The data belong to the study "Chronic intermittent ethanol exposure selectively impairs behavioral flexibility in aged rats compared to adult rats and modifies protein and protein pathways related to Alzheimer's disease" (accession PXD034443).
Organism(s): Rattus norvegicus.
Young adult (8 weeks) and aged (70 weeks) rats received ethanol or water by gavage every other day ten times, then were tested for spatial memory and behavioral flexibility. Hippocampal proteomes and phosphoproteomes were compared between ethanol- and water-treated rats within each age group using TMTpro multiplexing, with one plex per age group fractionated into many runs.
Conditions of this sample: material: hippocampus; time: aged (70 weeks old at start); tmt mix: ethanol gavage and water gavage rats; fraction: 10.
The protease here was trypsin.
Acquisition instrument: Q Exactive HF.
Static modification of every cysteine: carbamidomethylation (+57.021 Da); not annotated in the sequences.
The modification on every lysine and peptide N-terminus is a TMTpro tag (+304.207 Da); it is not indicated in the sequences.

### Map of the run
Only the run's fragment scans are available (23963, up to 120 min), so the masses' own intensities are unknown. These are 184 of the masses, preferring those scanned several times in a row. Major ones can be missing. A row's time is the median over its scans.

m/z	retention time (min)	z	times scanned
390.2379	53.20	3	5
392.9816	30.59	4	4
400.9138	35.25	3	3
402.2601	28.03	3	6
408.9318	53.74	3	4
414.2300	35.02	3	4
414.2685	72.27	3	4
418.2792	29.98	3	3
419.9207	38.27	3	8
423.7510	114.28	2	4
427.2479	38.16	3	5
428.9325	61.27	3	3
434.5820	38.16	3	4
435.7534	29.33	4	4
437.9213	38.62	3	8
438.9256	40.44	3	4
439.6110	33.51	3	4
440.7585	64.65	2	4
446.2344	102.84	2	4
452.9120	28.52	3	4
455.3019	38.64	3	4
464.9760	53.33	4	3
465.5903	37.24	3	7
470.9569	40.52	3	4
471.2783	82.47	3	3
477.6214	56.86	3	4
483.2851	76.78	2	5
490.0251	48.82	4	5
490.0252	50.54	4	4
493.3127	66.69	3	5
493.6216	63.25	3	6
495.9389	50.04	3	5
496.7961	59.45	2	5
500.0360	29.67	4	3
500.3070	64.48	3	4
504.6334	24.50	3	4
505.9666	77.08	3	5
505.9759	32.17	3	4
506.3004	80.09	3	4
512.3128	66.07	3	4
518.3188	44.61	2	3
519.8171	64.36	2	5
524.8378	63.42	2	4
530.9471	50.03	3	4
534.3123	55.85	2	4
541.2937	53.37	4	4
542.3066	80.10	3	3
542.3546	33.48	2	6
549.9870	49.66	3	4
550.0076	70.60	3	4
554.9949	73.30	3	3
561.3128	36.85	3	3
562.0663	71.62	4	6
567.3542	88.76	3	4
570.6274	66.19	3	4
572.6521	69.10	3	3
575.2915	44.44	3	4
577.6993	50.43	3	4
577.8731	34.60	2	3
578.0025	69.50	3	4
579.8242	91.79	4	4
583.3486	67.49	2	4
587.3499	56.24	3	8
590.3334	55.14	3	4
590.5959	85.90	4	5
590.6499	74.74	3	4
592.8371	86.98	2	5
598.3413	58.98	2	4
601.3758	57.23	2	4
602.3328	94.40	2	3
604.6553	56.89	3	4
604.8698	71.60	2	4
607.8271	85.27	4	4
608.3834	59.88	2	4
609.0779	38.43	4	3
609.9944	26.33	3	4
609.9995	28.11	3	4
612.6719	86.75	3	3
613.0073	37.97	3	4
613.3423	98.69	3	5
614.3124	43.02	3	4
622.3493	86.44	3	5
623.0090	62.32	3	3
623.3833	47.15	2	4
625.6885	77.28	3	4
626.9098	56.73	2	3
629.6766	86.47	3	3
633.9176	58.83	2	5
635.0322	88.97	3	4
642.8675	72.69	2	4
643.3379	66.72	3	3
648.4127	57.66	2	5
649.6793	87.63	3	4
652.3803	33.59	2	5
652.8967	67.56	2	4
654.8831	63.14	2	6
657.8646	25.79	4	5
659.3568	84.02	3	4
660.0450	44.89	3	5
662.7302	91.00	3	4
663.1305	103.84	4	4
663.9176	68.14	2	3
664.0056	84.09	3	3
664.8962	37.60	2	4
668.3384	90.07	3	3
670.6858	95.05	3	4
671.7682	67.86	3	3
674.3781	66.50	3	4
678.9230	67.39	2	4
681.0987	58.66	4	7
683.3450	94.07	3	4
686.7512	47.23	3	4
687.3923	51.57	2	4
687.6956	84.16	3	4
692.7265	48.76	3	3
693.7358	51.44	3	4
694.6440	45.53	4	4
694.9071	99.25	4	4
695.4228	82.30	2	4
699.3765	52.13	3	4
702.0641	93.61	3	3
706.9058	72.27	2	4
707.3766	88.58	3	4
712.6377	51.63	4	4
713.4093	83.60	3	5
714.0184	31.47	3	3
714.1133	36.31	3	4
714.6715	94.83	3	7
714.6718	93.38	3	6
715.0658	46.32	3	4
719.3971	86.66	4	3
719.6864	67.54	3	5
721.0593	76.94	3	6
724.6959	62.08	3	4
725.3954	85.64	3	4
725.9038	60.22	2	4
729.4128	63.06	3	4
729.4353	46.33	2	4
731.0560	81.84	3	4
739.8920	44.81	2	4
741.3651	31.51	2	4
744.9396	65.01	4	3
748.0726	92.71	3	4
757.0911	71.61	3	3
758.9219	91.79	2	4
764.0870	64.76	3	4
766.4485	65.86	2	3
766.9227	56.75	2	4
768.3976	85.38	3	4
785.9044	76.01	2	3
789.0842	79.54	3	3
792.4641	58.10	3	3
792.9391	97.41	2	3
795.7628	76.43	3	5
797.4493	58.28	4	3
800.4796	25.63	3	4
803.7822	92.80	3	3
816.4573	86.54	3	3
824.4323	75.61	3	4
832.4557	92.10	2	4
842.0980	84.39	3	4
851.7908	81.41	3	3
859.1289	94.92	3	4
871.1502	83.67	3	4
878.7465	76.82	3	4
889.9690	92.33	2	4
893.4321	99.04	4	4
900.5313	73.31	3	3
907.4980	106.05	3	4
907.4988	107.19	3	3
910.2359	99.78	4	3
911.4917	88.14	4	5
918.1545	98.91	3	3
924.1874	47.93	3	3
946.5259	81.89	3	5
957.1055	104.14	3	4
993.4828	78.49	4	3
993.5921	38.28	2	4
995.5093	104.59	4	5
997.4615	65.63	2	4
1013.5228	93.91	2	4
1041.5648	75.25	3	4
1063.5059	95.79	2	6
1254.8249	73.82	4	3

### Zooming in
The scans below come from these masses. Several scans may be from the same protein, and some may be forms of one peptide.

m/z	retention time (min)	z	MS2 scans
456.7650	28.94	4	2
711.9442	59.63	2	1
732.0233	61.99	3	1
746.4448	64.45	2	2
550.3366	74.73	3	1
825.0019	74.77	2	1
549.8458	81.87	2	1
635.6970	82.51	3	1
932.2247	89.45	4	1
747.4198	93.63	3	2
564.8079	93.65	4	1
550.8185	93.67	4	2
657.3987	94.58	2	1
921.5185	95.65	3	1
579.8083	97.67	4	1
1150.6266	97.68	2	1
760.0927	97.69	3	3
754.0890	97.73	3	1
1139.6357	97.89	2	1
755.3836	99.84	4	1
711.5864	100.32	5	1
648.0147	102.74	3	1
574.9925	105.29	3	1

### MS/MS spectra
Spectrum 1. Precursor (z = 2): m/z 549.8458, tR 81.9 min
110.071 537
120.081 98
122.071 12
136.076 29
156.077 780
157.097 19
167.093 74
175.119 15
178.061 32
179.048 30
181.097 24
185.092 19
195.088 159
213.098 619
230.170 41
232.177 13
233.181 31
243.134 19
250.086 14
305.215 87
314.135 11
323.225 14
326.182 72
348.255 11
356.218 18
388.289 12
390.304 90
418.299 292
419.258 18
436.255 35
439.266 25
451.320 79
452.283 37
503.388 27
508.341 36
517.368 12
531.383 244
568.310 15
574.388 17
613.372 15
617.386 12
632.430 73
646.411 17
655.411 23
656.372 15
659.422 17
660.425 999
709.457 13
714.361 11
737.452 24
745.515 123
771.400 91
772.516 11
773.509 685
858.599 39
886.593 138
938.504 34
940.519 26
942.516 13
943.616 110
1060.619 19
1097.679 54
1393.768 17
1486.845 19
Call: LIELIGH (confidence 0.50) / LLELLGH (confidence 0.50)
Mass alone cannot separate the I and L versions.
Protein: Probable ATP-dependent RNA helicase DDX46 (Ddx46, Q62780)
Explained peaks (first sequence): Imm-H = 110.071 | y_1 = 156.077 | y_2-H2O = 195.088 | y_2 = 213.098 | internal-IE = 243.134 | whole tag = 305.215 | y_3 = 326.182 | internal-IEL = 356.218 | a_1 = 390.304 | b_1 = 418.299 | y_4 = 439.266 | a_2 = 503.388 | b_2 = 531.383 | y_5 = 568.310 | a_3 = 632.430 | b_3 = 660.425 | a_4 = 745.515 | b_4 = 773.509 | a_5 = 858.599 | b_5 = 886.593 | b_6 = 943.616

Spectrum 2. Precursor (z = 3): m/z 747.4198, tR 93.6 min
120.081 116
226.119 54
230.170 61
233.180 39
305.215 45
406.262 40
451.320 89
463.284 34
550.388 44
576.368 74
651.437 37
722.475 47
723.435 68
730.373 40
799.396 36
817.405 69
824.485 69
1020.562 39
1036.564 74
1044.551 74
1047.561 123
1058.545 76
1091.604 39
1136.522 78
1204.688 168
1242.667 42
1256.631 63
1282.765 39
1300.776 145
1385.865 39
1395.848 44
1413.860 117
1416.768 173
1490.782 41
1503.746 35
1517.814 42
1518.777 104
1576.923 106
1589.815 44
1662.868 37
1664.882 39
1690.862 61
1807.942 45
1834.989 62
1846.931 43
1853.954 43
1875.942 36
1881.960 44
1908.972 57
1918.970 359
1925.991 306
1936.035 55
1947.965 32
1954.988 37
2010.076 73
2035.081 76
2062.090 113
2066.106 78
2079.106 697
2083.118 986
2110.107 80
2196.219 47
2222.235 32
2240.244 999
Call: unassigned

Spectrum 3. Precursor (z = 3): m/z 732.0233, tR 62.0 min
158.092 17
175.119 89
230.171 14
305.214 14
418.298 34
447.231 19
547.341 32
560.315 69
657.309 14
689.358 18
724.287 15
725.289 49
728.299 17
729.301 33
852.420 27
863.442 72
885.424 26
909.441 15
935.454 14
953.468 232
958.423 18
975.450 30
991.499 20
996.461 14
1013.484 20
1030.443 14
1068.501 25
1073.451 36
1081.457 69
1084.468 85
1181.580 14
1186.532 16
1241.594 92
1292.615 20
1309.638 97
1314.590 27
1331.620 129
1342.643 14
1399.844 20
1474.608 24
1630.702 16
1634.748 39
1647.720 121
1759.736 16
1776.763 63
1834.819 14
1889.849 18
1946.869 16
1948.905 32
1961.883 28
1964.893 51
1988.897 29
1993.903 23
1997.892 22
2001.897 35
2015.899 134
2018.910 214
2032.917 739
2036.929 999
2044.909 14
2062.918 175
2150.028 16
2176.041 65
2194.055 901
Call: IEGSGDQIDTYELSGGAR with a sodium ion in place of a proton (+21.982 Da); the site is not settled (confidence 0.90)
Protein: Dynamin-1 (Dnm1, P21575)
Explained peaks: y_1-NH3 = 158.092 | y_1 = 175.119 | whole tag = 305.214 | b_1 = 418.298 | y_5 = 447.231 | b_2 = 547.341 | y_6 = 560.315 | y_7 = 689.358 | y_8 = 852.420 | b_6 = 885.424 | y_9-H2O = 935.454 | y_9 = 953.468 | b_7-NH3 = 996.461 | b_7 = 1013.484 | y_10 = 1068.501 | y_11 = 1181.580 | b_9 = 1241.594 | y_12-NH3 = 1292.615 | y_12 = 1309.638 | b_10 = 1342.643 | y_16-NH3 = 1630.702 | b_12 = 1634.748 | y_16 = 1647.720 | y_17-NH3 = 1759.736 | y_17 = 1776.763 | b_16 = 1948.905 | prec = 2194.055

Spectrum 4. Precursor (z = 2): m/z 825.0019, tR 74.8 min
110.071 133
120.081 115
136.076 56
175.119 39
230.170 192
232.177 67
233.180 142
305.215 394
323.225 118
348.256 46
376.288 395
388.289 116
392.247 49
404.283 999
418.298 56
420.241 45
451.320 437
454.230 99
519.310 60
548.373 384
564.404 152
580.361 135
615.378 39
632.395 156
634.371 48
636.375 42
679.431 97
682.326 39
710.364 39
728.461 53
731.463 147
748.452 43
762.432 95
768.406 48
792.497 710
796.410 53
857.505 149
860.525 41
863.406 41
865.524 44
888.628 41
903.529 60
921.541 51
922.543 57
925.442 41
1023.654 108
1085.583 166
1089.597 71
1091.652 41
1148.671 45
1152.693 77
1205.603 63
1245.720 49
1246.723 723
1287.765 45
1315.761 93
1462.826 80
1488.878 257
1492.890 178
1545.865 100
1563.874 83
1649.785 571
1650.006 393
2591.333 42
Call: VPGGIEPMLK (confidence 0.99)
Protein: Cullin-5 (Cul5, Q9JJ31)
Explained peaks: whole tag = 305.215 | a_1 = 376.288 | b_1 = 404.283 | y_1 = 451.320 | internal-PGGIE = 454.230 | y_2 = 564.404 | b_4 = 615.378 | b_5 = 728.461 | y_4 = 792.497 | b_6 = 857.505 | y_5-H2O = 903.529 | y_5 = 921.541 | y_5 M+1 = 922.543 | y_7 = 1091.652 | y_8 = 1148.671 | y_9 = 1245.720

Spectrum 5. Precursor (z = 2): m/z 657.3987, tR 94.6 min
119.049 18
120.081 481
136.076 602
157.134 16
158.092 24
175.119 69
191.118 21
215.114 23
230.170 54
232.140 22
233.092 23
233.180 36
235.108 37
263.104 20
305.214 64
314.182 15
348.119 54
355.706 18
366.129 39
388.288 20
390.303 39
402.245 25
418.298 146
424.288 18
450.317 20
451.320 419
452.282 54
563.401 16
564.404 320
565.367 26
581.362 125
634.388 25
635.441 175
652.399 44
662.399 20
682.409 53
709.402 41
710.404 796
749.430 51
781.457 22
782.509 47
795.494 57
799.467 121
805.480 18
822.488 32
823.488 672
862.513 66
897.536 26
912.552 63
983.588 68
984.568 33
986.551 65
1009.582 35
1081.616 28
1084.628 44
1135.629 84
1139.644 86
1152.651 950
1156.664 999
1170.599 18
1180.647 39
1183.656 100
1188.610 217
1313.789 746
Call: FLSFLAVGR (confidence 0.90)
Protein: Amyloid beta precursor protein binding family B member 1 (Apbb1, P46933)
Explained peaks: Imm-F = 120.081 | y_1-NH3 = 158.092 | y_1 = 175.119 | y_2-NH3 = 215.114 | y_2 = 232.140 | whole tag = 305.214 | y_3-NH3 = 314.182 | y_4 = 402.245 | a_1 = 424.288 | b_1 = 452.282 | b_2 = 565.367 | b_3-H2O = 634.388 | b_3 = 652.399 | y_6 = 662.399 | y_7 = 749.430 | b_4-H2O = 781.457 | b_4 = 799.467 | y_8 = 862.513 | b_5 = 912.552 | b_6 = 983.588 | prec = 1313.789

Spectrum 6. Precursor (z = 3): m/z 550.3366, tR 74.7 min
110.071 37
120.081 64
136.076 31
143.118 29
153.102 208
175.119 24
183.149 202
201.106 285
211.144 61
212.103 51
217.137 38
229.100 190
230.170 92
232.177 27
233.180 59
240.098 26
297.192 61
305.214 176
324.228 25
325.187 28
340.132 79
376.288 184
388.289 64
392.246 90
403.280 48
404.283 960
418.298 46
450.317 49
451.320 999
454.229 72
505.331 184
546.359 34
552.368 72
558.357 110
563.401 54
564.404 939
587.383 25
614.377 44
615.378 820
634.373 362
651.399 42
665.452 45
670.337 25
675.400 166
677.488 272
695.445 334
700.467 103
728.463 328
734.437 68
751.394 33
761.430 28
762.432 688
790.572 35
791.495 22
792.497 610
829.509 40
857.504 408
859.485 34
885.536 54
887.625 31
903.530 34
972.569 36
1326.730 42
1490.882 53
Same neutral mass as scan 4, at another charge and at about the same time. The peaks in common include that scan's b_1, b_4, b_5, b_6, y_1, y_2 and y_4.
Call: VPGGIEPMLK (confidence 0.99)
Protein: Cullin-5 (Cul5, Q9JJ31)
Explained peaks: internal-PM-CO = 201.106 | internal-PGG = 212.103 | internal-PM = 229.100 | whole tag = 305.214 | internal-PGGI = 325.187 | a_1 = 376.288 | b_1 = 404.283 | y_1 = 451.320 | internal-PGGIE = 454.229 | b_3 = 558.357 | y_2 = 564.404 | a_4 = 587.383 | b_4 = 615.378 | y_3 = 695.445 | a_5 = 700.467 | b_5 = 728.463 | y_4 = 792.497 | a_6 = 829.509 | b_6 = 857.504 | y_5-H2O = 903.530

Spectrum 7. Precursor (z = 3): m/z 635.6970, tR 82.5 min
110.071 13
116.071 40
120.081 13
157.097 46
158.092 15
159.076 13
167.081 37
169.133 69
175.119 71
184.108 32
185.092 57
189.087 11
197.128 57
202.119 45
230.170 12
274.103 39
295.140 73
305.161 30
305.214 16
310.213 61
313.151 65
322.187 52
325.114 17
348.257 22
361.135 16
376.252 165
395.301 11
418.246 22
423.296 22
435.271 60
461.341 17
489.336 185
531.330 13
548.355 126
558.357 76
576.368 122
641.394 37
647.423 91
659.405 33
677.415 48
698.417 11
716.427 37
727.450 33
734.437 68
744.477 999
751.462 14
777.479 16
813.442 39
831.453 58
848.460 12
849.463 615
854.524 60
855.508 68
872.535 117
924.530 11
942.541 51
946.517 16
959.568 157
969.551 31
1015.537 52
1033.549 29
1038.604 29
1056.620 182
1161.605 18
Call: ALSTGDPSQPVLLFR (confidence 0.99)
Protein: Inosine triphosphate pyrophosphatase (Itpa, D3ZW55)
Explained peaks: Imm-F = 120.081 | internal-PS-CO = 157.097 | y_1-NH3 = 158.092 | internal-TG = 159.076 | internal-PS-H2O = 167.081 | internal-PV-CO = 169.133 | y_1 = 175.119 | internal-PS = 185.092 | internal-ST = 189.087 | internal-PV = 197.128 | internal-TGD = 274.103 | internal-PSQ-H2O = 295.140 | y_2-NH3 = 305.161 | whole tag = 305.214 | internal-PVL = 310.213 | internal-PSQ = 313.151 | y_2 = 322.187 | a_1 = 348.257 | internal-STGD = 361.135 | b_1 = 376.252 | y_3-NH3 = 418.246 | internal-PVLL = 423.296 | y_3 = 435.271 | a_2 = 461.341 | b_2 = 489.336 | y_4-NH3 = 531.330 | y_4 = 548.355 | b_3-H2O = 558.357 | b_3 = 576.368 | y_5 = 647.423 | b_4-H2O = 659.405 | b_4 = 677.415 | b_5-H2O = 716.427 | y_6-NH3 = 727.450 | b_5 = 734.437 | y_6 = 744.477 | b_6-H2O = 831.453 | b_6 = 849.463 | y_7-NH3 = 855.508 | y_7 = 872.535 | y_8-NH3 = 942.541 | b_7 = 946.517 | y_8 = 959.568 | b_8-H2O = 1015.537 | b_8 = 1033.549 | y_9-H2O = 1038.604 | y_9 = 1056.620 | b_9 = 1161.605

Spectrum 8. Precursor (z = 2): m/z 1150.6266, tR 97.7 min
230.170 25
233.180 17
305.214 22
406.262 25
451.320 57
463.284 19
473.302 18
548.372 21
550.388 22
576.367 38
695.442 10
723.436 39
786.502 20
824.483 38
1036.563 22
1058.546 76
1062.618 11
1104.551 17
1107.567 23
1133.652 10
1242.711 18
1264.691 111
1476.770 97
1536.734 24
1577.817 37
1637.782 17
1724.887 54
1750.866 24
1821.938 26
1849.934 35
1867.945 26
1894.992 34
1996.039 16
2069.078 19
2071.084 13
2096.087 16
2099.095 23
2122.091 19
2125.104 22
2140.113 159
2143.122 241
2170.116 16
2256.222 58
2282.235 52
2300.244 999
Call: TGLFTPDMAFETIVK + a sodium ion in place of a proton (+21.982 Da) (site open) (confidence 0.90)
Protein: a variant or close relative of Dynamin-1 (Dnm1, P21575)
Explained peaks: whole tag = 305.214 | b_1 = 406.262 | y_1 = 451.320 | b_2 = 463.284 | a_3 = 548.372 | y_2 = 550.388 | b_3 = 576.367 | a_4 = 695.442 | b_4 = 723.436 | b_5 = 824.483 | b_7 = 1036.563 | y_6 = 1062.618 | y_7 = 1133.652 | y_8 = 1264.691 | y_10 = 1476.770 | b_11 = 1536.734 | y_11 = 1577.817 | b_12 = 1637.782 | y_12 = 1724.887 | b_13 = 1750.866 | a_14 = 1821.938 | b_14 = 1849.934 | y_14 = 1894.992 | prec = 2300.244

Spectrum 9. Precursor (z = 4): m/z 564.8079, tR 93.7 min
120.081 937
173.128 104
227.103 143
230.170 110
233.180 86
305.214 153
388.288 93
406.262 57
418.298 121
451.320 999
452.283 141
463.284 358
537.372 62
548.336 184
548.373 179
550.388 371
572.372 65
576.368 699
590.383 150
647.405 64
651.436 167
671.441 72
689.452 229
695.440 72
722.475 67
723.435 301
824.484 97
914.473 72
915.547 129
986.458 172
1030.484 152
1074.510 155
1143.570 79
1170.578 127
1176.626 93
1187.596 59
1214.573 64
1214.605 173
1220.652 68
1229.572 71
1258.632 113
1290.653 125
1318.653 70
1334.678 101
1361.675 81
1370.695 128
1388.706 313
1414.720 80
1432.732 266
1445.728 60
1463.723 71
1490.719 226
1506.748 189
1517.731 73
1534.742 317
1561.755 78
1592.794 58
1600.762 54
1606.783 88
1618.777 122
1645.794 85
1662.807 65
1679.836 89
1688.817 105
Call: TGLFTPDLAFEATVK with a calcium ion in place of two protons (+37.947 Da); the site is not settled (confidence 0.90)
Protein: Dynamin-1 (Dnm1, P21575)
Explained peaks: Imm-F = 120.081 | whole tag = 305.214 | b_1 = 406.262 | y_1 = 451.320 | b_2 = 463.284 | a_3 = 548.373 | y_2 = 550.388 | b_3 = 576.368 | y_3 = 651.436 | a_4 = 695.440 | y_4 = 722.475 | b_4 = 723.435 | b_5 = 824.484 | b_7 = 1074.510 | b_8 = 1187.596 | b_9 = 1258.632 | y_9-NH3 = 1318.653 | y_10-H2O = 1414.720 | y_10 = 1432.732 | a_11 = 1506.748 | b_11 = 1534.742 | b_13-H2O = 1688.817

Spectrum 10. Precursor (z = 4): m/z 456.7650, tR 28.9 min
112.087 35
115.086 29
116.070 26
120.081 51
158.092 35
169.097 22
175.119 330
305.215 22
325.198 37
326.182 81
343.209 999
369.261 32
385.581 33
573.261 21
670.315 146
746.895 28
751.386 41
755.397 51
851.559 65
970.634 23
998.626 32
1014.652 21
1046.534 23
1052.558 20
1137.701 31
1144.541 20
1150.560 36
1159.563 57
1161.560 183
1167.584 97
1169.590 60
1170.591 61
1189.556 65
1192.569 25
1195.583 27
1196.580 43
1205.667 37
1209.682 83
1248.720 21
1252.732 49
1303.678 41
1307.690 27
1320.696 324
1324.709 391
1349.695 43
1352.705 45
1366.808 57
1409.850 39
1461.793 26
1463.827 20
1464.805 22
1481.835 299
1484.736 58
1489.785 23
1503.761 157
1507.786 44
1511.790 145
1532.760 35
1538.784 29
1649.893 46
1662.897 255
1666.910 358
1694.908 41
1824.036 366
Call: KNFRPDDPAR (confidence 0.99)
Protein: Dynamin-1 (Dnm1, P21575)
Explained peaks: Imm-R-NH3 = 112.087 | Imm-F = 120.081 | y_1-NH3 = 158.092 | y_1 = 175.119 | whole tag = 305.215 | y_3-H2O = 325.198 | y_3-NH3 = 326.182 | y_3 = 343.209 | b_1++ = 369.261 | b_4+++ = 385.581 | y_5 = 573.261 | y_6 = 670.315 | b_2 = 851.559 | a_3 = 970.634 | b_3 = 998.626 | b_4-NH3 = 1137.701 | b_6 = 1366.808 | b_7-H2O = 1463.827 | b_7-NH3 = 1464.805 | b_7 = 1481.835 | prec = 1824.036

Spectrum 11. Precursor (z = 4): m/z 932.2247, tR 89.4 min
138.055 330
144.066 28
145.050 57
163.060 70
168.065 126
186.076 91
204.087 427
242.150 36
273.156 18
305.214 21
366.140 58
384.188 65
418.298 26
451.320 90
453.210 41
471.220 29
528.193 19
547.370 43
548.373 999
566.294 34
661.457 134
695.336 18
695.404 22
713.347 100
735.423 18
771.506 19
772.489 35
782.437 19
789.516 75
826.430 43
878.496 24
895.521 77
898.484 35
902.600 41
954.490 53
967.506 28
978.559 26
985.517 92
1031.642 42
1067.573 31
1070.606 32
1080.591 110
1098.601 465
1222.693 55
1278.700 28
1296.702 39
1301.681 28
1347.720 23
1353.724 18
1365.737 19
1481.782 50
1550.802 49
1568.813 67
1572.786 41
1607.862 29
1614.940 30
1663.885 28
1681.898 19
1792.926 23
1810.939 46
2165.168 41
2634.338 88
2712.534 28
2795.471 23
Call: no reliable match

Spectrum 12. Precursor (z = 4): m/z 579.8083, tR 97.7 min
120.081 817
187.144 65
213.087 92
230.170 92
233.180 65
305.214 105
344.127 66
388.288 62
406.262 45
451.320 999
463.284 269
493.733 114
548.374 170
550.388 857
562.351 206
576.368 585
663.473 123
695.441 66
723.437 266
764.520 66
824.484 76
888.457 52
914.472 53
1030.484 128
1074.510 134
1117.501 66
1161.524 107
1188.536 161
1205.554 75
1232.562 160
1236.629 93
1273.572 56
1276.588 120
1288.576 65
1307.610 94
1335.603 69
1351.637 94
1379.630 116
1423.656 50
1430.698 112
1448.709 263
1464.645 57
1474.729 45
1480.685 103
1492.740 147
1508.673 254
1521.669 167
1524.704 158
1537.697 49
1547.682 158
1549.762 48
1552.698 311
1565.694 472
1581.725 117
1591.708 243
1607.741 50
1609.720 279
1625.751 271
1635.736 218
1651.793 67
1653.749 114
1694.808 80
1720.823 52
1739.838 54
Compared with scan 8, this peptide measures about 15.97 Da heavier. The peaks in common include that scan's b_1, b_2, b_3, b_4, b_5, y_1 and y_2. Moved by the same mass: scan 8's b_11 to 1552.698, b_12 to 1653.749, y_10 to 1492.740.
Call: TGLFTPDMAFETIVK with a calcium ion in place of two protons (+37.947 Da) (unlocalised) (confidence 0.90)
Protein: a variant or close relative of Dynamin-1 (Dnm1, P21575)
Explained peaks: Imm-F = 120.081 | whole tag = 305.214 | b_1 = 406.262 | y_1 = 451.320 | b_2 = 463.284 | a_3 = 548.374 | y_2 = 550.388 | b_3 = 576.368 | y_3 = 663.473 | a_4 = 695.441 | b_4 = 723.437 | y_4 = 764.520 | b_5 = 824.484 | b_7 = 1074.510 | b_8 = 1205.554 | b_9 = 1276.588 | b_10 = 1423.656 | y_10-H2O = 1474.729 | y_10 = 1492.740 | a_11 = 1524.704 | b_11 = 1552.698 | a_12 = 1625.751 | b_12-H2O = 1635.736 | b_12 = 1653.749

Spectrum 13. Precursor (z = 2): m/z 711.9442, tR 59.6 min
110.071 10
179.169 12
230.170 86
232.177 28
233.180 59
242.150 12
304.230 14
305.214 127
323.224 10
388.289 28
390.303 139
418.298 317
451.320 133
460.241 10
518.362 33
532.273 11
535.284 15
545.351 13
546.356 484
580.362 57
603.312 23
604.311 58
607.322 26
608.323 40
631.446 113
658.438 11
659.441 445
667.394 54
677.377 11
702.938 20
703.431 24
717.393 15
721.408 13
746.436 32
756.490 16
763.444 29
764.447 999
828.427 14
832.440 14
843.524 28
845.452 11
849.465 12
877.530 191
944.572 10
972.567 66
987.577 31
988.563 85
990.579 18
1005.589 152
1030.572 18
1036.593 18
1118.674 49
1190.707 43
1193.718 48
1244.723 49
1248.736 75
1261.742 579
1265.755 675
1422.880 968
Call: IQLPSEK (confidence 0.99)
Protein: Gamma-aminobutyric acid receptor-associated protein-like 2 (Gabarapl2, P60522)
Explained peaks: internal-QL = 242.150 | whole tag = 305.214 | a_1 = 390.303 | b_1 = 418.298 | y_1 = 451.320 | a_2 = 518.362 | b_2 = 546.356 | y_2 = 580.362 | a_3 = 631.446 | b_3 = 659.441 | y_3 = 667.394 | prec-H2O++ = 702.938 | prec-NH3++ = 703.431 | y_4-H2O = 746.436 | b_4 = 756.490 | y_4 = 764.447 | b_5 = 843.524 | y_5 = 877.530 | a_6 = 944.572 | b_6 = 972.567 | y_6-H2O = 987.577 | y_6-NH3 = 988.563 | y_6 = 1005.589 | prec = 1422.880

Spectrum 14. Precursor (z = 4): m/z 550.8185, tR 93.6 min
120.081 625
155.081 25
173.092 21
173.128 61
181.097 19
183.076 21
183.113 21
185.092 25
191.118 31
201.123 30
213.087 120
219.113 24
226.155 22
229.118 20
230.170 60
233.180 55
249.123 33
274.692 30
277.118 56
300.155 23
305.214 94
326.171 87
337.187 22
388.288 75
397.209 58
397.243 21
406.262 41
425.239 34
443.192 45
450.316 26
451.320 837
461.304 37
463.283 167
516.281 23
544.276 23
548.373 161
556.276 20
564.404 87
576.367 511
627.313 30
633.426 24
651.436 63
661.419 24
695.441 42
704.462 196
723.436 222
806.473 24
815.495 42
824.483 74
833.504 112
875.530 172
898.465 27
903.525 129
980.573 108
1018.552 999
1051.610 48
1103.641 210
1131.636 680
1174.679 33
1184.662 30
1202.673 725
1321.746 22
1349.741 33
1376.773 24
Relative to scan 9, the neutral mass is about 55.96 Da lighter. Shared peaks include scan 9's b_1, b_2, b_3, b_4, b_5, y_1 and y_3. Shifted by that mass: scan 9's b_7 to 1018.552, b_8 to 1131.636, b_9 to 1202.673, y_10 to 1376.773.
Call: TGLFTPD(-h2o)LAFEATVK (confidence 0.65) / TGLFTPDLAFEAT(-h2o)VK (confidence 0.10)
Too few site-determining ions to place the modification firmly.
Protein: Dynamin-1 (Dnm1, P21575), if the peptide is right
Explained peaks (first sequence): Imm-F = 120.081 | internal-AT-H2O = 155.081 | internal-AT = 173.092 | internal-TV-CO = 173.128 | internal-TV-H2O = 183.113 | internal-AF-CO = 191.118 | internal-TV = 201.123 | internal-AF = 219.113 | internal-FT = 249.123 | internal-FE = 277.118 | whole tag = 305.214 | b_1 = 406.262 | internal-FTPD(-h2o) = 443.192 | y_1 = 451.320 | b_2 = 463.283 | a_3 = 548.373 | b_3 = 576.367 | y_3-H2O = 633.426 | y_3 = 651.436 | a_4 = 695.441 | y_4-H2O = 704.462 | b_4 = 723.436 | b_5-H2O = 806.473 | b_5 = 824.483 | y_5-H2O = 833.504 | b_6-H2O = 903.525 | y_6-H2O = 980.573 | b_7 = 1018.552 | y_7-H2O = 1051.610 | a_8 = 1103.641 | b_8 = 1131.636 | a_9 = 1174.679 | b_9-H2O = 1184.662 | b_9 = 1202.673 | a_10 = 1321.746 | b_10 = 1349.741 | y_10 = 1376.773

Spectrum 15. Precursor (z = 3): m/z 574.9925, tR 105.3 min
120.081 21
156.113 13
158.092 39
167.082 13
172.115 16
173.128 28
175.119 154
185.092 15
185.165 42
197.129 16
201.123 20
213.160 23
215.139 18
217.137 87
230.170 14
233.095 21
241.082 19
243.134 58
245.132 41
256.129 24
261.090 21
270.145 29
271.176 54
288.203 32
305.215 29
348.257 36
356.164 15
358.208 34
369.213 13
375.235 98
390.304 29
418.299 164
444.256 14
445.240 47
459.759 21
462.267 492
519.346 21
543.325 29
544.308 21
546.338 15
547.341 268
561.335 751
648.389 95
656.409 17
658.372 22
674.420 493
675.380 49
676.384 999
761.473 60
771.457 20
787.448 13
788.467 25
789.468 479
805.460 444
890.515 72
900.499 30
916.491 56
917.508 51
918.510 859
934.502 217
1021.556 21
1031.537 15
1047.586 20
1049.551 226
Call: LEELEMLVSSLR (confidence 0.99)
Protein: Tenascin (Tnc, A0A8I6ARC1)
Explained peaks: y_1-NH3 = 158.092 | internal-SL-CO = 173.128 | y_1 = 175.119 | internal-LV-CO = 185.165 | internal-SL = 201.123 | internal-LV = 213.160 | internal-EL-CO = 215.139 | internal-ML-CO = 217.137 | internal-EM-CO = 233.095 | internal-EL = 243.134 | internal-ML = 245.132 | internal-EM = 261.090 | y_2-NH3 = 271.176 | y_2 = 288.203 | whole tag = 305.215 | y_3-NH3 = 358.208 | y_3 = 375.235 | a_1 = 390.304 | b_1 = 418.299 | y_4-H2O = 444.256 | y_4-NH3 = 445.240 | y_4 = 462.267 | a_2 = 519.346 | y_5-H2O = 543.325 | y_5-NH3 = 544.308 | b_2 = 547.341 | y_5 = 561.335 | a_3 = 648.389 | y_6-H2O = 656.409 | b_3-H2O = 658.372 | y_6 = 674.420 | b_3 = 676.384 | a_4 = 761.473 | b_4-H2O = 771.457 | y_7-H2O = 787.448 | b_4 = 789.468 | y_7 = 805.460 | a_5 = 890.515 | b_5-H2O = 900.499 | y_8-H2O = 916.491 | b_5 = 918.510 | y_8 = 934.502 | a_6 = 1021.556 | b_6-H2O = 1031.537 | y_9 = 1047.586 | b_6 = 1049.551

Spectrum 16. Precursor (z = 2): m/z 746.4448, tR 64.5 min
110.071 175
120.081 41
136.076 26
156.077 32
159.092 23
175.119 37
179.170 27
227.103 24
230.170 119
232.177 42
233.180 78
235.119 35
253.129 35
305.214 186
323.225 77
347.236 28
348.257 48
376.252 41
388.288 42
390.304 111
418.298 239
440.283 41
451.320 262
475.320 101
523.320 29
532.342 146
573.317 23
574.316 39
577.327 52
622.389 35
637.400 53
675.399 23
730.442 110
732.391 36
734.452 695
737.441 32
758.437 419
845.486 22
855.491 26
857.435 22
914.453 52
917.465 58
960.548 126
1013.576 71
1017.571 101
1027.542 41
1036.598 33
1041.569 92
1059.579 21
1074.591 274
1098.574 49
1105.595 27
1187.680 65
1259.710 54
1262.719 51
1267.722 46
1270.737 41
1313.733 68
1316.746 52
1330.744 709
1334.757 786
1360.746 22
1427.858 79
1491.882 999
Call: LGGPEPWK (confidence 0.99)
Protein: Chloride channel protein 2 (Clcn2, P35525)
Explained peaks: Imm-W = 159.092 | whole tag = 305.214 | a_1 = 390.304 | b_1 = 418.298 | y_1 = 451.320 | b_2 = 475.320 | b_3 = 532.342 | y_2 = 637.400 | a_5 = 730.442 | y_3 = 734.452 | prec-H2O++ = 737.441 | b_5 = 758.437 | y_4-H2O = 845.486 | b_6 = 855.491 | y_5 = 960.548 | a_7 = 1013.576 | y_6 = 1017.571 | b_7 = 1041.569 | y_7 = 1074.591 | prec = 1491.882

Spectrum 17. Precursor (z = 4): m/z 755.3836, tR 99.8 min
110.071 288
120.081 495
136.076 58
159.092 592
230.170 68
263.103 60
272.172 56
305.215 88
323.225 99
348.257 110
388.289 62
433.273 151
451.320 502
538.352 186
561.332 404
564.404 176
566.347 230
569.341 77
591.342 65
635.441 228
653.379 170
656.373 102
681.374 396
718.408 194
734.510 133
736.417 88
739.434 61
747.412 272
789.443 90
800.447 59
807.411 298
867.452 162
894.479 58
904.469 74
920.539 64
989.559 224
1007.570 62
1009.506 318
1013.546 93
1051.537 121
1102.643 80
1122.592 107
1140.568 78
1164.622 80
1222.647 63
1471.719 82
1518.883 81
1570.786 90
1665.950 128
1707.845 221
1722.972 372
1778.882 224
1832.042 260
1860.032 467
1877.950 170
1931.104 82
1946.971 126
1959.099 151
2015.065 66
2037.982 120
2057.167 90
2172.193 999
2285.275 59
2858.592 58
Call: QQWFDLFSDVHAVCLWDDK with an M+1 precursor (confidence 0.99)
Protein: Cullin-5 (Cul5, Q9JJ31)
Explained peaks: Imm-H = 110.071 | Imm-F = 120.081 | Imm-W = 159.092 | internal-FD = 263.103 | whole tag = 305.215 | b_1 = 433.273 | y_1 = 451.320 | b_2 = 561.332 | y_2 = 566.347 | y_3 = 681.374 | b_3 = 747.412 | y_4 = 867.452 | b_4 = 894.479 | b_5 = 1009.506 | b_6 = 1122.592 | y_6 = 1140.568 | b_9 = 1471.719 | b_10 = 1570.786 | b_11 = 1707.845 | b_12 = 1778.882 | b_13 = 1877.950 | b_14 = 2037.982

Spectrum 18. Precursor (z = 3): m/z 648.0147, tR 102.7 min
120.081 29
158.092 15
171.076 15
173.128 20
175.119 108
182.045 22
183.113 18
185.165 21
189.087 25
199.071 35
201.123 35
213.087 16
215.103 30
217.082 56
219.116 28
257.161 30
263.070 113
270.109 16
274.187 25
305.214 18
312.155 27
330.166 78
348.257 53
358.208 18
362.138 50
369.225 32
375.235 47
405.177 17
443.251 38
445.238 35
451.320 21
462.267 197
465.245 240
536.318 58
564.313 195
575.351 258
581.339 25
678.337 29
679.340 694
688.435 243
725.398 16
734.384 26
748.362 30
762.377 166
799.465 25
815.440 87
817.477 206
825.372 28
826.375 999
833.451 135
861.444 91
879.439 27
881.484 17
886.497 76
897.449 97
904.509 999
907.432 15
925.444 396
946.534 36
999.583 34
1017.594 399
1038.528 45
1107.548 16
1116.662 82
Call: CVDM(ox)VISELISTVR (confidence 0.99)
Protein: a variant or close relative of Dynamin-1 (Dnm1, P21575)
Explained peaks: y_1-NH3 = 158.092 | internal-ST-H2O = 171.076 | internal-IS-CO = 173.128 | y_1 = 175.119 | internal-IS-H2O = 183.113 | internal-ST = 189.087 | internal-SE-H2O = 199.071 | internal-IS = 201.123 | internal-VD = 215.103 | internal-SE = 217.082 | y_2-NH3 = 257.161 | internal-DM(ox) = 263.070 | y_2 = 274.187 | whole tag = 305.214 | internal-ISE-H2O = 312.155 | internal-ISE = 330.166 | y_3-NH3 = 358.208 | internal-VDM(ox) = 362.138 | y_3 = 375.235 | internal-ISEL = 443.251 | y_4-NH3 = 445.238 | y_4 = 462.267 | b_1 = 465.245 | a_2 = 536.318 | b_2 = 564.313 | y_5 = 575.351 | b_3 = 679.340 | y_6 = 688.435 | b_4-CH4SO = 762.377 | y_7-H2O = 799.465 | y_7 = 817.477 | b_4 = 826.375 | b_5-CH4SO = 861.444 | y_8-H2O = 886.497 | a_5 = 897.449 | y_8 = 904.509 | b_5-H2O = 907.432 | b_5 = 925.444 | y_9-H2O = 999.583 | y_9 = 1017.594 | b_6 = 1038.528 | b_7-H2O = 1107.548 | y_10 = 1116.662

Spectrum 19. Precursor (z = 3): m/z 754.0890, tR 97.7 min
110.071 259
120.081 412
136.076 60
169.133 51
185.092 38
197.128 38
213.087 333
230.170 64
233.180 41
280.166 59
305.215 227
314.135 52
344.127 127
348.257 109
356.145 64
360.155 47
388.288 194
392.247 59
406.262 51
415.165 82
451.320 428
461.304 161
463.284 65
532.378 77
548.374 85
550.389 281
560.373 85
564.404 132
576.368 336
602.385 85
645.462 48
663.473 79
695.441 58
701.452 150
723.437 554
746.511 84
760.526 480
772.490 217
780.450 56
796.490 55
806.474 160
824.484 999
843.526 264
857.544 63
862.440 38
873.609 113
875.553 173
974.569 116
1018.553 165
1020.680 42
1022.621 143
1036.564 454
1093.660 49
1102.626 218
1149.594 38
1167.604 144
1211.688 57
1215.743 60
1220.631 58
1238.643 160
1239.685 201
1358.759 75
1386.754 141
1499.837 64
Relative to scan 8, the neutral mass is about 39.99 Da lighter. Shared peaks include that scan's b_1, b_2, b_3, b_4, b_5, b_7, y_1 and y_2. Shifted by that mass: that scan's y_6 to 1022.621, y_7 to 1093.660.
Call: TGLFTPDMAFET(-h2o)IVK (confidence 0.85) / TGLFTPDMAFE(-h2o)TIVK (confidence 0.05)
Too few site-determining ions to place the modification firmly.
Protein: a variant or close relative of Dynamin-1 (Dnm1, P21575)
Explained peaks (first sequence): Imm-F = 120.081 | internal-T(-h2o)I-CO = 169.133 | internal-PD-CO = 185.092 | internal-T(-h2o)I = 197.128 | internal-PD = 213.087 | whole tag = 305.215 | internal-TPD = 314.135 | internal-PDM = 344.127 | internal-FET(-h2o) = 360.155 | b_1 = 406.262 | internal-PDMA = 415.165 | y_1 = 451.320 | b_2 = 463.284 | y_2-H2O = 532.378 | a_3 = 548.374 | y_2 = 550.389 | b_3 = 576.368 | y_3-H2O = 645.462 | y_3 = 663.473 | a_4 = 695.441 | b_4 = 723.437 | y_4 = 746.511 | a_5 = 796.490 | b_5-H2O = 806.474 | b_5 = 824.484 | y_5-H2O = 857.544 | y_5 = 875.553 | b_7-H2O = 1018.553 | y_6 = 1022.621 | b_7 = 1036.564 | y_7 = 1093.660 | b_8-H2O = 1149.594 | b_8 = 1167.604 | b_9-H2O = 1220.631 | b_9 = 1238.643

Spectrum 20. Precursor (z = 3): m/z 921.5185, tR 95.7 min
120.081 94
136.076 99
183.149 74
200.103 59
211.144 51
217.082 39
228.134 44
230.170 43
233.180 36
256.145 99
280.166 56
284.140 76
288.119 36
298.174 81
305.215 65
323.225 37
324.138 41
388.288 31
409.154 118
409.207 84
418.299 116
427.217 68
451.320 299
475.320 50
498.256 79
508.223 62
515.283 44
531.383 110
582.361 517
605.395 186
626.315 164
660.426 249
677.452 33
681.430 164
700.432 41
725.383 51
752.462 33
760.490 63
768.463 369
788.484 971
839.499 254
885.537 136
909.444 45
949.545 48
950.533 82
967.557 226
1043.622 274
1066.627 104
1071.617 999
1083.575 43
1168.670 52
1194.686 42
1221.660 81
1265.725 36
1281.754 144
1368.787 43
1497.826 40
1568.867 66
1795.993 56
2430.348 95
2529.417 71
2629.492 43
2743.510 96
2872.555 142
Call: LLEQPWPLSEAQVQASVMK (confidence 0.99)
Protein: Treacher Collins Franceschetti syndrome 1, homolog (Predicted), isoform CRA_a (Tcof1_predicted, A6IXE0)
Explained peaks: internal-PL-CO = 183.149 | internal-AQ = 200.103 | internal-PL = 211.144 | internal-SE = 217.082 | internal-QV = 228.134 | internal-PW-CO = 256.145 | internal-PLS-H2O = 280.166 | internal-PW = 284.140 | internal-SEA = 288.119 | internal-PLS = 298.174 | whole tag = 305.215 | b_1 = 418.299 | internal-PLSE = 427.217 | y_1 = 451.320 | internal-PLSEA = 498.256 | b_2 = 531.383 | y_2 = 582.361 | internal-PLSEAQ = 626.315 | b_3 = 660.426 | y_3 = 681.430 | a_4 = 760.490 | y_4 = 768.463 | b_4 = 788.484 | y_5 = 839.499 | b_5 = 885.537 | y_6-H2O = 949.545 | y_6-NH3 = 950.533 | y_6 = 967.557 | a_6 = 1043.622 | y_7 = 1066.627 | b_6 = 1071.617 | b_7 = 1168.670 | y_8 = 1194.686 | y_9 = 1265.725 | b_8 = 1281.754 | b_9 = 1368.787 | b_10 = 1497.826 | b_11 = 1568.867 | b_13 = 1795.993

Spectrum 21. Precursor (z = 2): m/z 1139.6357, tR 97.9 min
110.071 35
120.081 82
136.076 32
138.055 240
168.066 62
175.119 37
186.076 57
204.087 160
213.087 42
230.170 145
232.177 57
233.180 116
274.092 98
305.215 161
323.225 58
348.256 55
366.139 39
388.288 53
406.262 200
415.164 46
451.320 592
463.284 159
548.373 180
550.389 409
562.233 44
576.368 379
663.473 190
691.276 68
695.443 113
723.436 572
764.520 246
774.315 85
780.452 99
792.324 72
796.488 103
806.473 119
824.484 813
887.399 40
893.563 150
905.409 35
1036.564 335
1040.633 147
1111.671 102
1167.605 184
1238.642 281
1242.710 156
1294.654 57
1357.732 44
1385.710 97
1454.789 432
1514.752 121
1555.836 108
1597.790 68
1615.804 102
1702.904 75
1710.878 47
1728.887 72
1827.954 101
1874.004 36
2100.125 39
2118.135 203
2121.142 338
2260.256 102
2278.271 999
Against scan 19, the neutral mass is about 18.01 Da heavier. The peaks in common include that scan's b_4, b_5, b_7, b_8, b_9, y_1, y_2 and y_3. Shifted by that mass: that scan's y_4 to 764.520, y_5 to 893.563, y_6 to 1040.633, y_7 to 1111.671.
Call: TGLFTPDMAFETIVK (confidence 0.99)
Protein: a variant or close relative of Dynamin-1 (Dnm1, P21575)
Explained peaks: Imm-F = 120.081 | internal-PD = 213.087 | whole tag = 305.215 | b_1 = 406.262 | internal-PDMA = 415.164 | y_1 = 451.320 | b_2 = 463.284 | a_3 = 548.373 | y_2 = 550.389 | internal-PDMAF = 562.233 | b_3 = 576.368 | y_3 = 663.473 | internal-PDMAFE = 691.276 | a_4 = 695.443 | b_4 = 723.436 | y_4 = 764.520 | a_5 = 796.488 | b_5-H2O = 806.473 | b_5 = 824.484 | y_5 = 893.563 | b_7 = 1036.564 | y_6 = 1040.633 | y_7 = 1111.671 | b_8 = 1167.605 | b_9 = 1238.642 | y_8 = 1242.710 | y_9 = 1357.732 | b_10 = 1385.710 | y_10 = 1454.789 | b_11 = 1514.752 | y_11 = 1555.836 | b_12-H2O = 1597.790 | b_12 = 1615.804 | y_12 = 1702.904 | b_13-H2O = 1710.878 | b_13 = 1728.887 | b_14 = 1827.954 | prec = 2278.271

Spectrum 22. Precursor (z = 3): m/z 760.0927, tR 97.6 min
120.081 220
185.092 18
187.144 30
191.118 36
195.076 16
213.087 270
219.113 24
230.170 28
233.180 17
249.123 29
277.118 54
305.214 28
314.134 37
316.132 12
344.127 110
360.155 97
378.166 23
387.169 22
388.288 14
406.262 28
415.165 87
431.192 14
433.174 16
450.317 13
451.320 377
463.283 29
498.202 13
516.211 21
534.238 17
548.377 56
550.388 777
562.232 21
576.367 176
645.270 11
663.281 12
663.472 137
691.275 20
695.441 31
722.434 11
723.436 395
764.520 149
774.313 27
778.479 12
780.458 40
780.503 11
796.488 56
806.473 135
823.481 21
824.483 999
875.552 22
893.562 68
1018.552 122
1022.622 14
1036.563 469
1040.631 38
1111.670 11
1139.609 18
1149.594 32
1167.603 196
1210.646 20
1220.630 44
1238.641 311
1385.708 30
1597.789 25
The same neutral mass as scan 21, in a different charge state and at about the same time. Recurring here: that scan's b_10, y_1, y_2, y_3, y_4, y_5, y_6 and y_7.
Call: TGLFTPDMAFETIVK (confidence 0.99)
Protein: a variant or close relative of Dynamin-1 (Dnm1, P21575)
Explained peaks: Imm-F = 120.081 | internal-PD-CO = 185.092 | internal-AF-CO = 191.118 | internal-PD = 213.087 | internal-AF = 219.113 | internal-FT = 249.123 | internal-FE = 277.118 | whole tag = 305.214 | internal-TPD = 314.134 | internal-PDM = 344.127 | internal-FET-H2O = 360.155 | internal-FET = 378.166 | b_1 = 406.262 | internal-PDMA = 415.165 | y_1 = 451.320 | b_2 = 463.283 | a_3 = 548.377 | y_2 = 550.388 | internal-PDMAF = 562.232 | b_3 = 576.367 | y_3 = 663.472 | internal-PDMAFE = 691.275 | a_4 = 695.441 | b_4 = 723.436 | y_4 = 764.520 | a_5 = 796.488 | b_5-H2O = 806.473 | b_5 = 824.483 | y_5-H2O = 875.552 | y_5 = 893.562 | b_7-H2O = 1018.552 | y_6-H2O = 1022.622 | b_7 = 1036.563 | y_6 = 1040.631 | y_7 = 1111.670 | a_8 = 1139.609 | b_8-H2O = 1149.594 | b_8 = 1167.603 | a_9 = 1210.646 | b_9-H2O = 1220.630 | b_9 = 1238.641 | b_10 = 1385.708 | b_12-H2O = 1597.789

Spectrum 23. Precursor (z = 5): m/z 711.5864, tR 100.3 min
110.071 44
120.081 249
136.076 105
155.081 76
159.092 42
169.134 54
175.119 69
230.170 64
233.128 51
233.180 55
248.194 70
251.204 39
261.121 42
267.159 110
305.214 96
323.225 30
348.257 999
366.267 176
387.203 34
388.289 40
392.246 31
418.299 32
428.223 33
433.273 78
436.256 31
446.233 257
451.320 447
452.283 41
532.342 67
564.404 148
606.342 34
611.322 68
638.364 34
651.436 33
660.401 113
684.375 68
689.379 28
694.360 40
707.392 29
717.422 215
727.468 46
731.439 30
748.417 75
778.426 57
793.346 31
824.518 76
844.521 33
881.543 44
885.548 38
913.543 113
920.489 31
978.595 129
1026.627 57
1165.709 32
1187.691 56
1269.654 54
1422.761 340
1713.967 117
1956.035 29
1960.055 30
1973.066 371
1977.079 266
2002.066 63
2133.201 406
Call: QVQGPVLVEDTCLCFNALGGLPGPYIK (confidence 0.90)
Protein: Inosine triphosphate pyrophosphatase (Itpa, D3ZW55)
Explained peaks: Imm-F = 120.081 | Imm-Y = 136.076 | whole tag = 305.214 | b_1 = 433.273 | y_1 = 451.320 | b_2 = 532.342 | y_2 = 564.404 | b_3 = 660.401 | b_4 = 717.422 | y_3 = 727.468 | y_4 = 824.518 | y_5 = 881.543 | a_6 = 885.548 | b_6 = 913.543 | y_6 = 978.595 | b_7 = 1026.627

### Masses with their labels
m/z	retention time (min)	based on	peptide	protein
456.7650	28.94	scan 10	KNFRPDDPAR	Dnm1
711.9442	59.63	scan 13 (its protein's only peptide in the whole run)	IQLPSEK	Gabarapl2 (rests on one peptide)
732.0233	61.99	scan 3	IEGSGDQIDTYELSGGAR with a sodium ion in place of a proton (+21.982 Da) (unlocalised)	Dnm1
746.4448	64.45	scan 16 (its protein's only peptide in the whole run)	LGGPEPWK	Clcn2 (rests on one peptide)
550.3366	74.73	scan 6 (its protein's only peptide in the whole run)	VPGGIEPMLK	Cul5 (rests on one peptide)
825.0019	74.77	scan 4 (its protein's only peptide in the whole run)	VPGGIEPMLK	Cul5 (rests on one peptide)
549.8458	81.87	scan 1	LIELIGH (I or L uncertain)	Ddx46
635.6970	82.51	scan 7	ALSTGDPSQPVLLFR	Itpa
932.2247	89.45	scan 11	unassigned	-
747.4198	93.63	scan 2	unassigned	-
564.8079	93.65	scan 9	TGLFTPDLAFEATVK with a calcium ion in place of two protons (+37.947 Da); the site is not settled	Dnm1
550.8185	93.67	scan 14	TGLFTPD(-h2o)LAFEATVK (uncertain)	Dnm1, if the peptide is right
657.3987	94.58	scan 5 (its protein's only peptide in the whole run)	FLSFLAVGR	Apbb1 (rests on one peptide)
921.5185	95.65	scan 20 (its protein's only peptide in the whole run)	LLEQPWPLSEAQVQASVMK	Treacher Collins Franceschetti syndrome 1, homolog (Predicted), isoform CRA_a (A6IXE0) (rests on one peptide)
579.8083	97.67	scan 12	TGLFTPDMAFETIVK plus a calcium ion in place of two protons (+37.947 Da), site not determined	a variant or close relative of Dnm1
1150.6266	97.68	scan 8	TGLFTPDMAFETIVK plus a sodium ion in place of a proton (+21.982 Da), site not determined	a variant or close relative of Dnm1
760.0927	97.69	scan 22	TGLFTPDMAFETIVK	a variant or close relative of Dnm1
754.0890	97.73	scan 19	TGLFTPDMAFET(-h2o)IVK (site uncertain)	a variant or close relative of Dnm1
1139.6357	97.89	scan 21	TGLFTPDMAFETIVK	a variant or close relative of Dnm1
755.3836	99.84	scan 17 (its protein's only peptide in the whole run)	QQWFDLFSDVHAVCLWDDK with an M+1 precursor	Cul5 (rests on one peptide)
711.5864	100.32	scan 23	QVQGPVLVEDTCLCFNALGGLPGPYIK	Itpa
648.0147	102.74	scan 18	CVDM(ox)VISELISTVR	a variant or close relative of Dnm1
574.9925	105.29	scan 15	LEELEMLVSSLR	Tnc

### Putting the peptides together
- Scans 3, 8, 9, 10, 12, 18, 19, 21 and 22: 5 peptides of Dynamin-1 (Dnm1, P21575) or of its close relatives. Scan 14 may belong here too.
- Scans 4, 6 and 17: 2 peptides of Cullin-5 (Cul5, Q9JJ31). These scans cover residues 38-56 and 303-312 of its 780 residues.
- Scans 7 and 23: 2 peptides of Inosine triphosphate pyrophosphatase (Itpa, D3ZW55). These scans cover residues 63-89 and 119-133 of its 198 residues.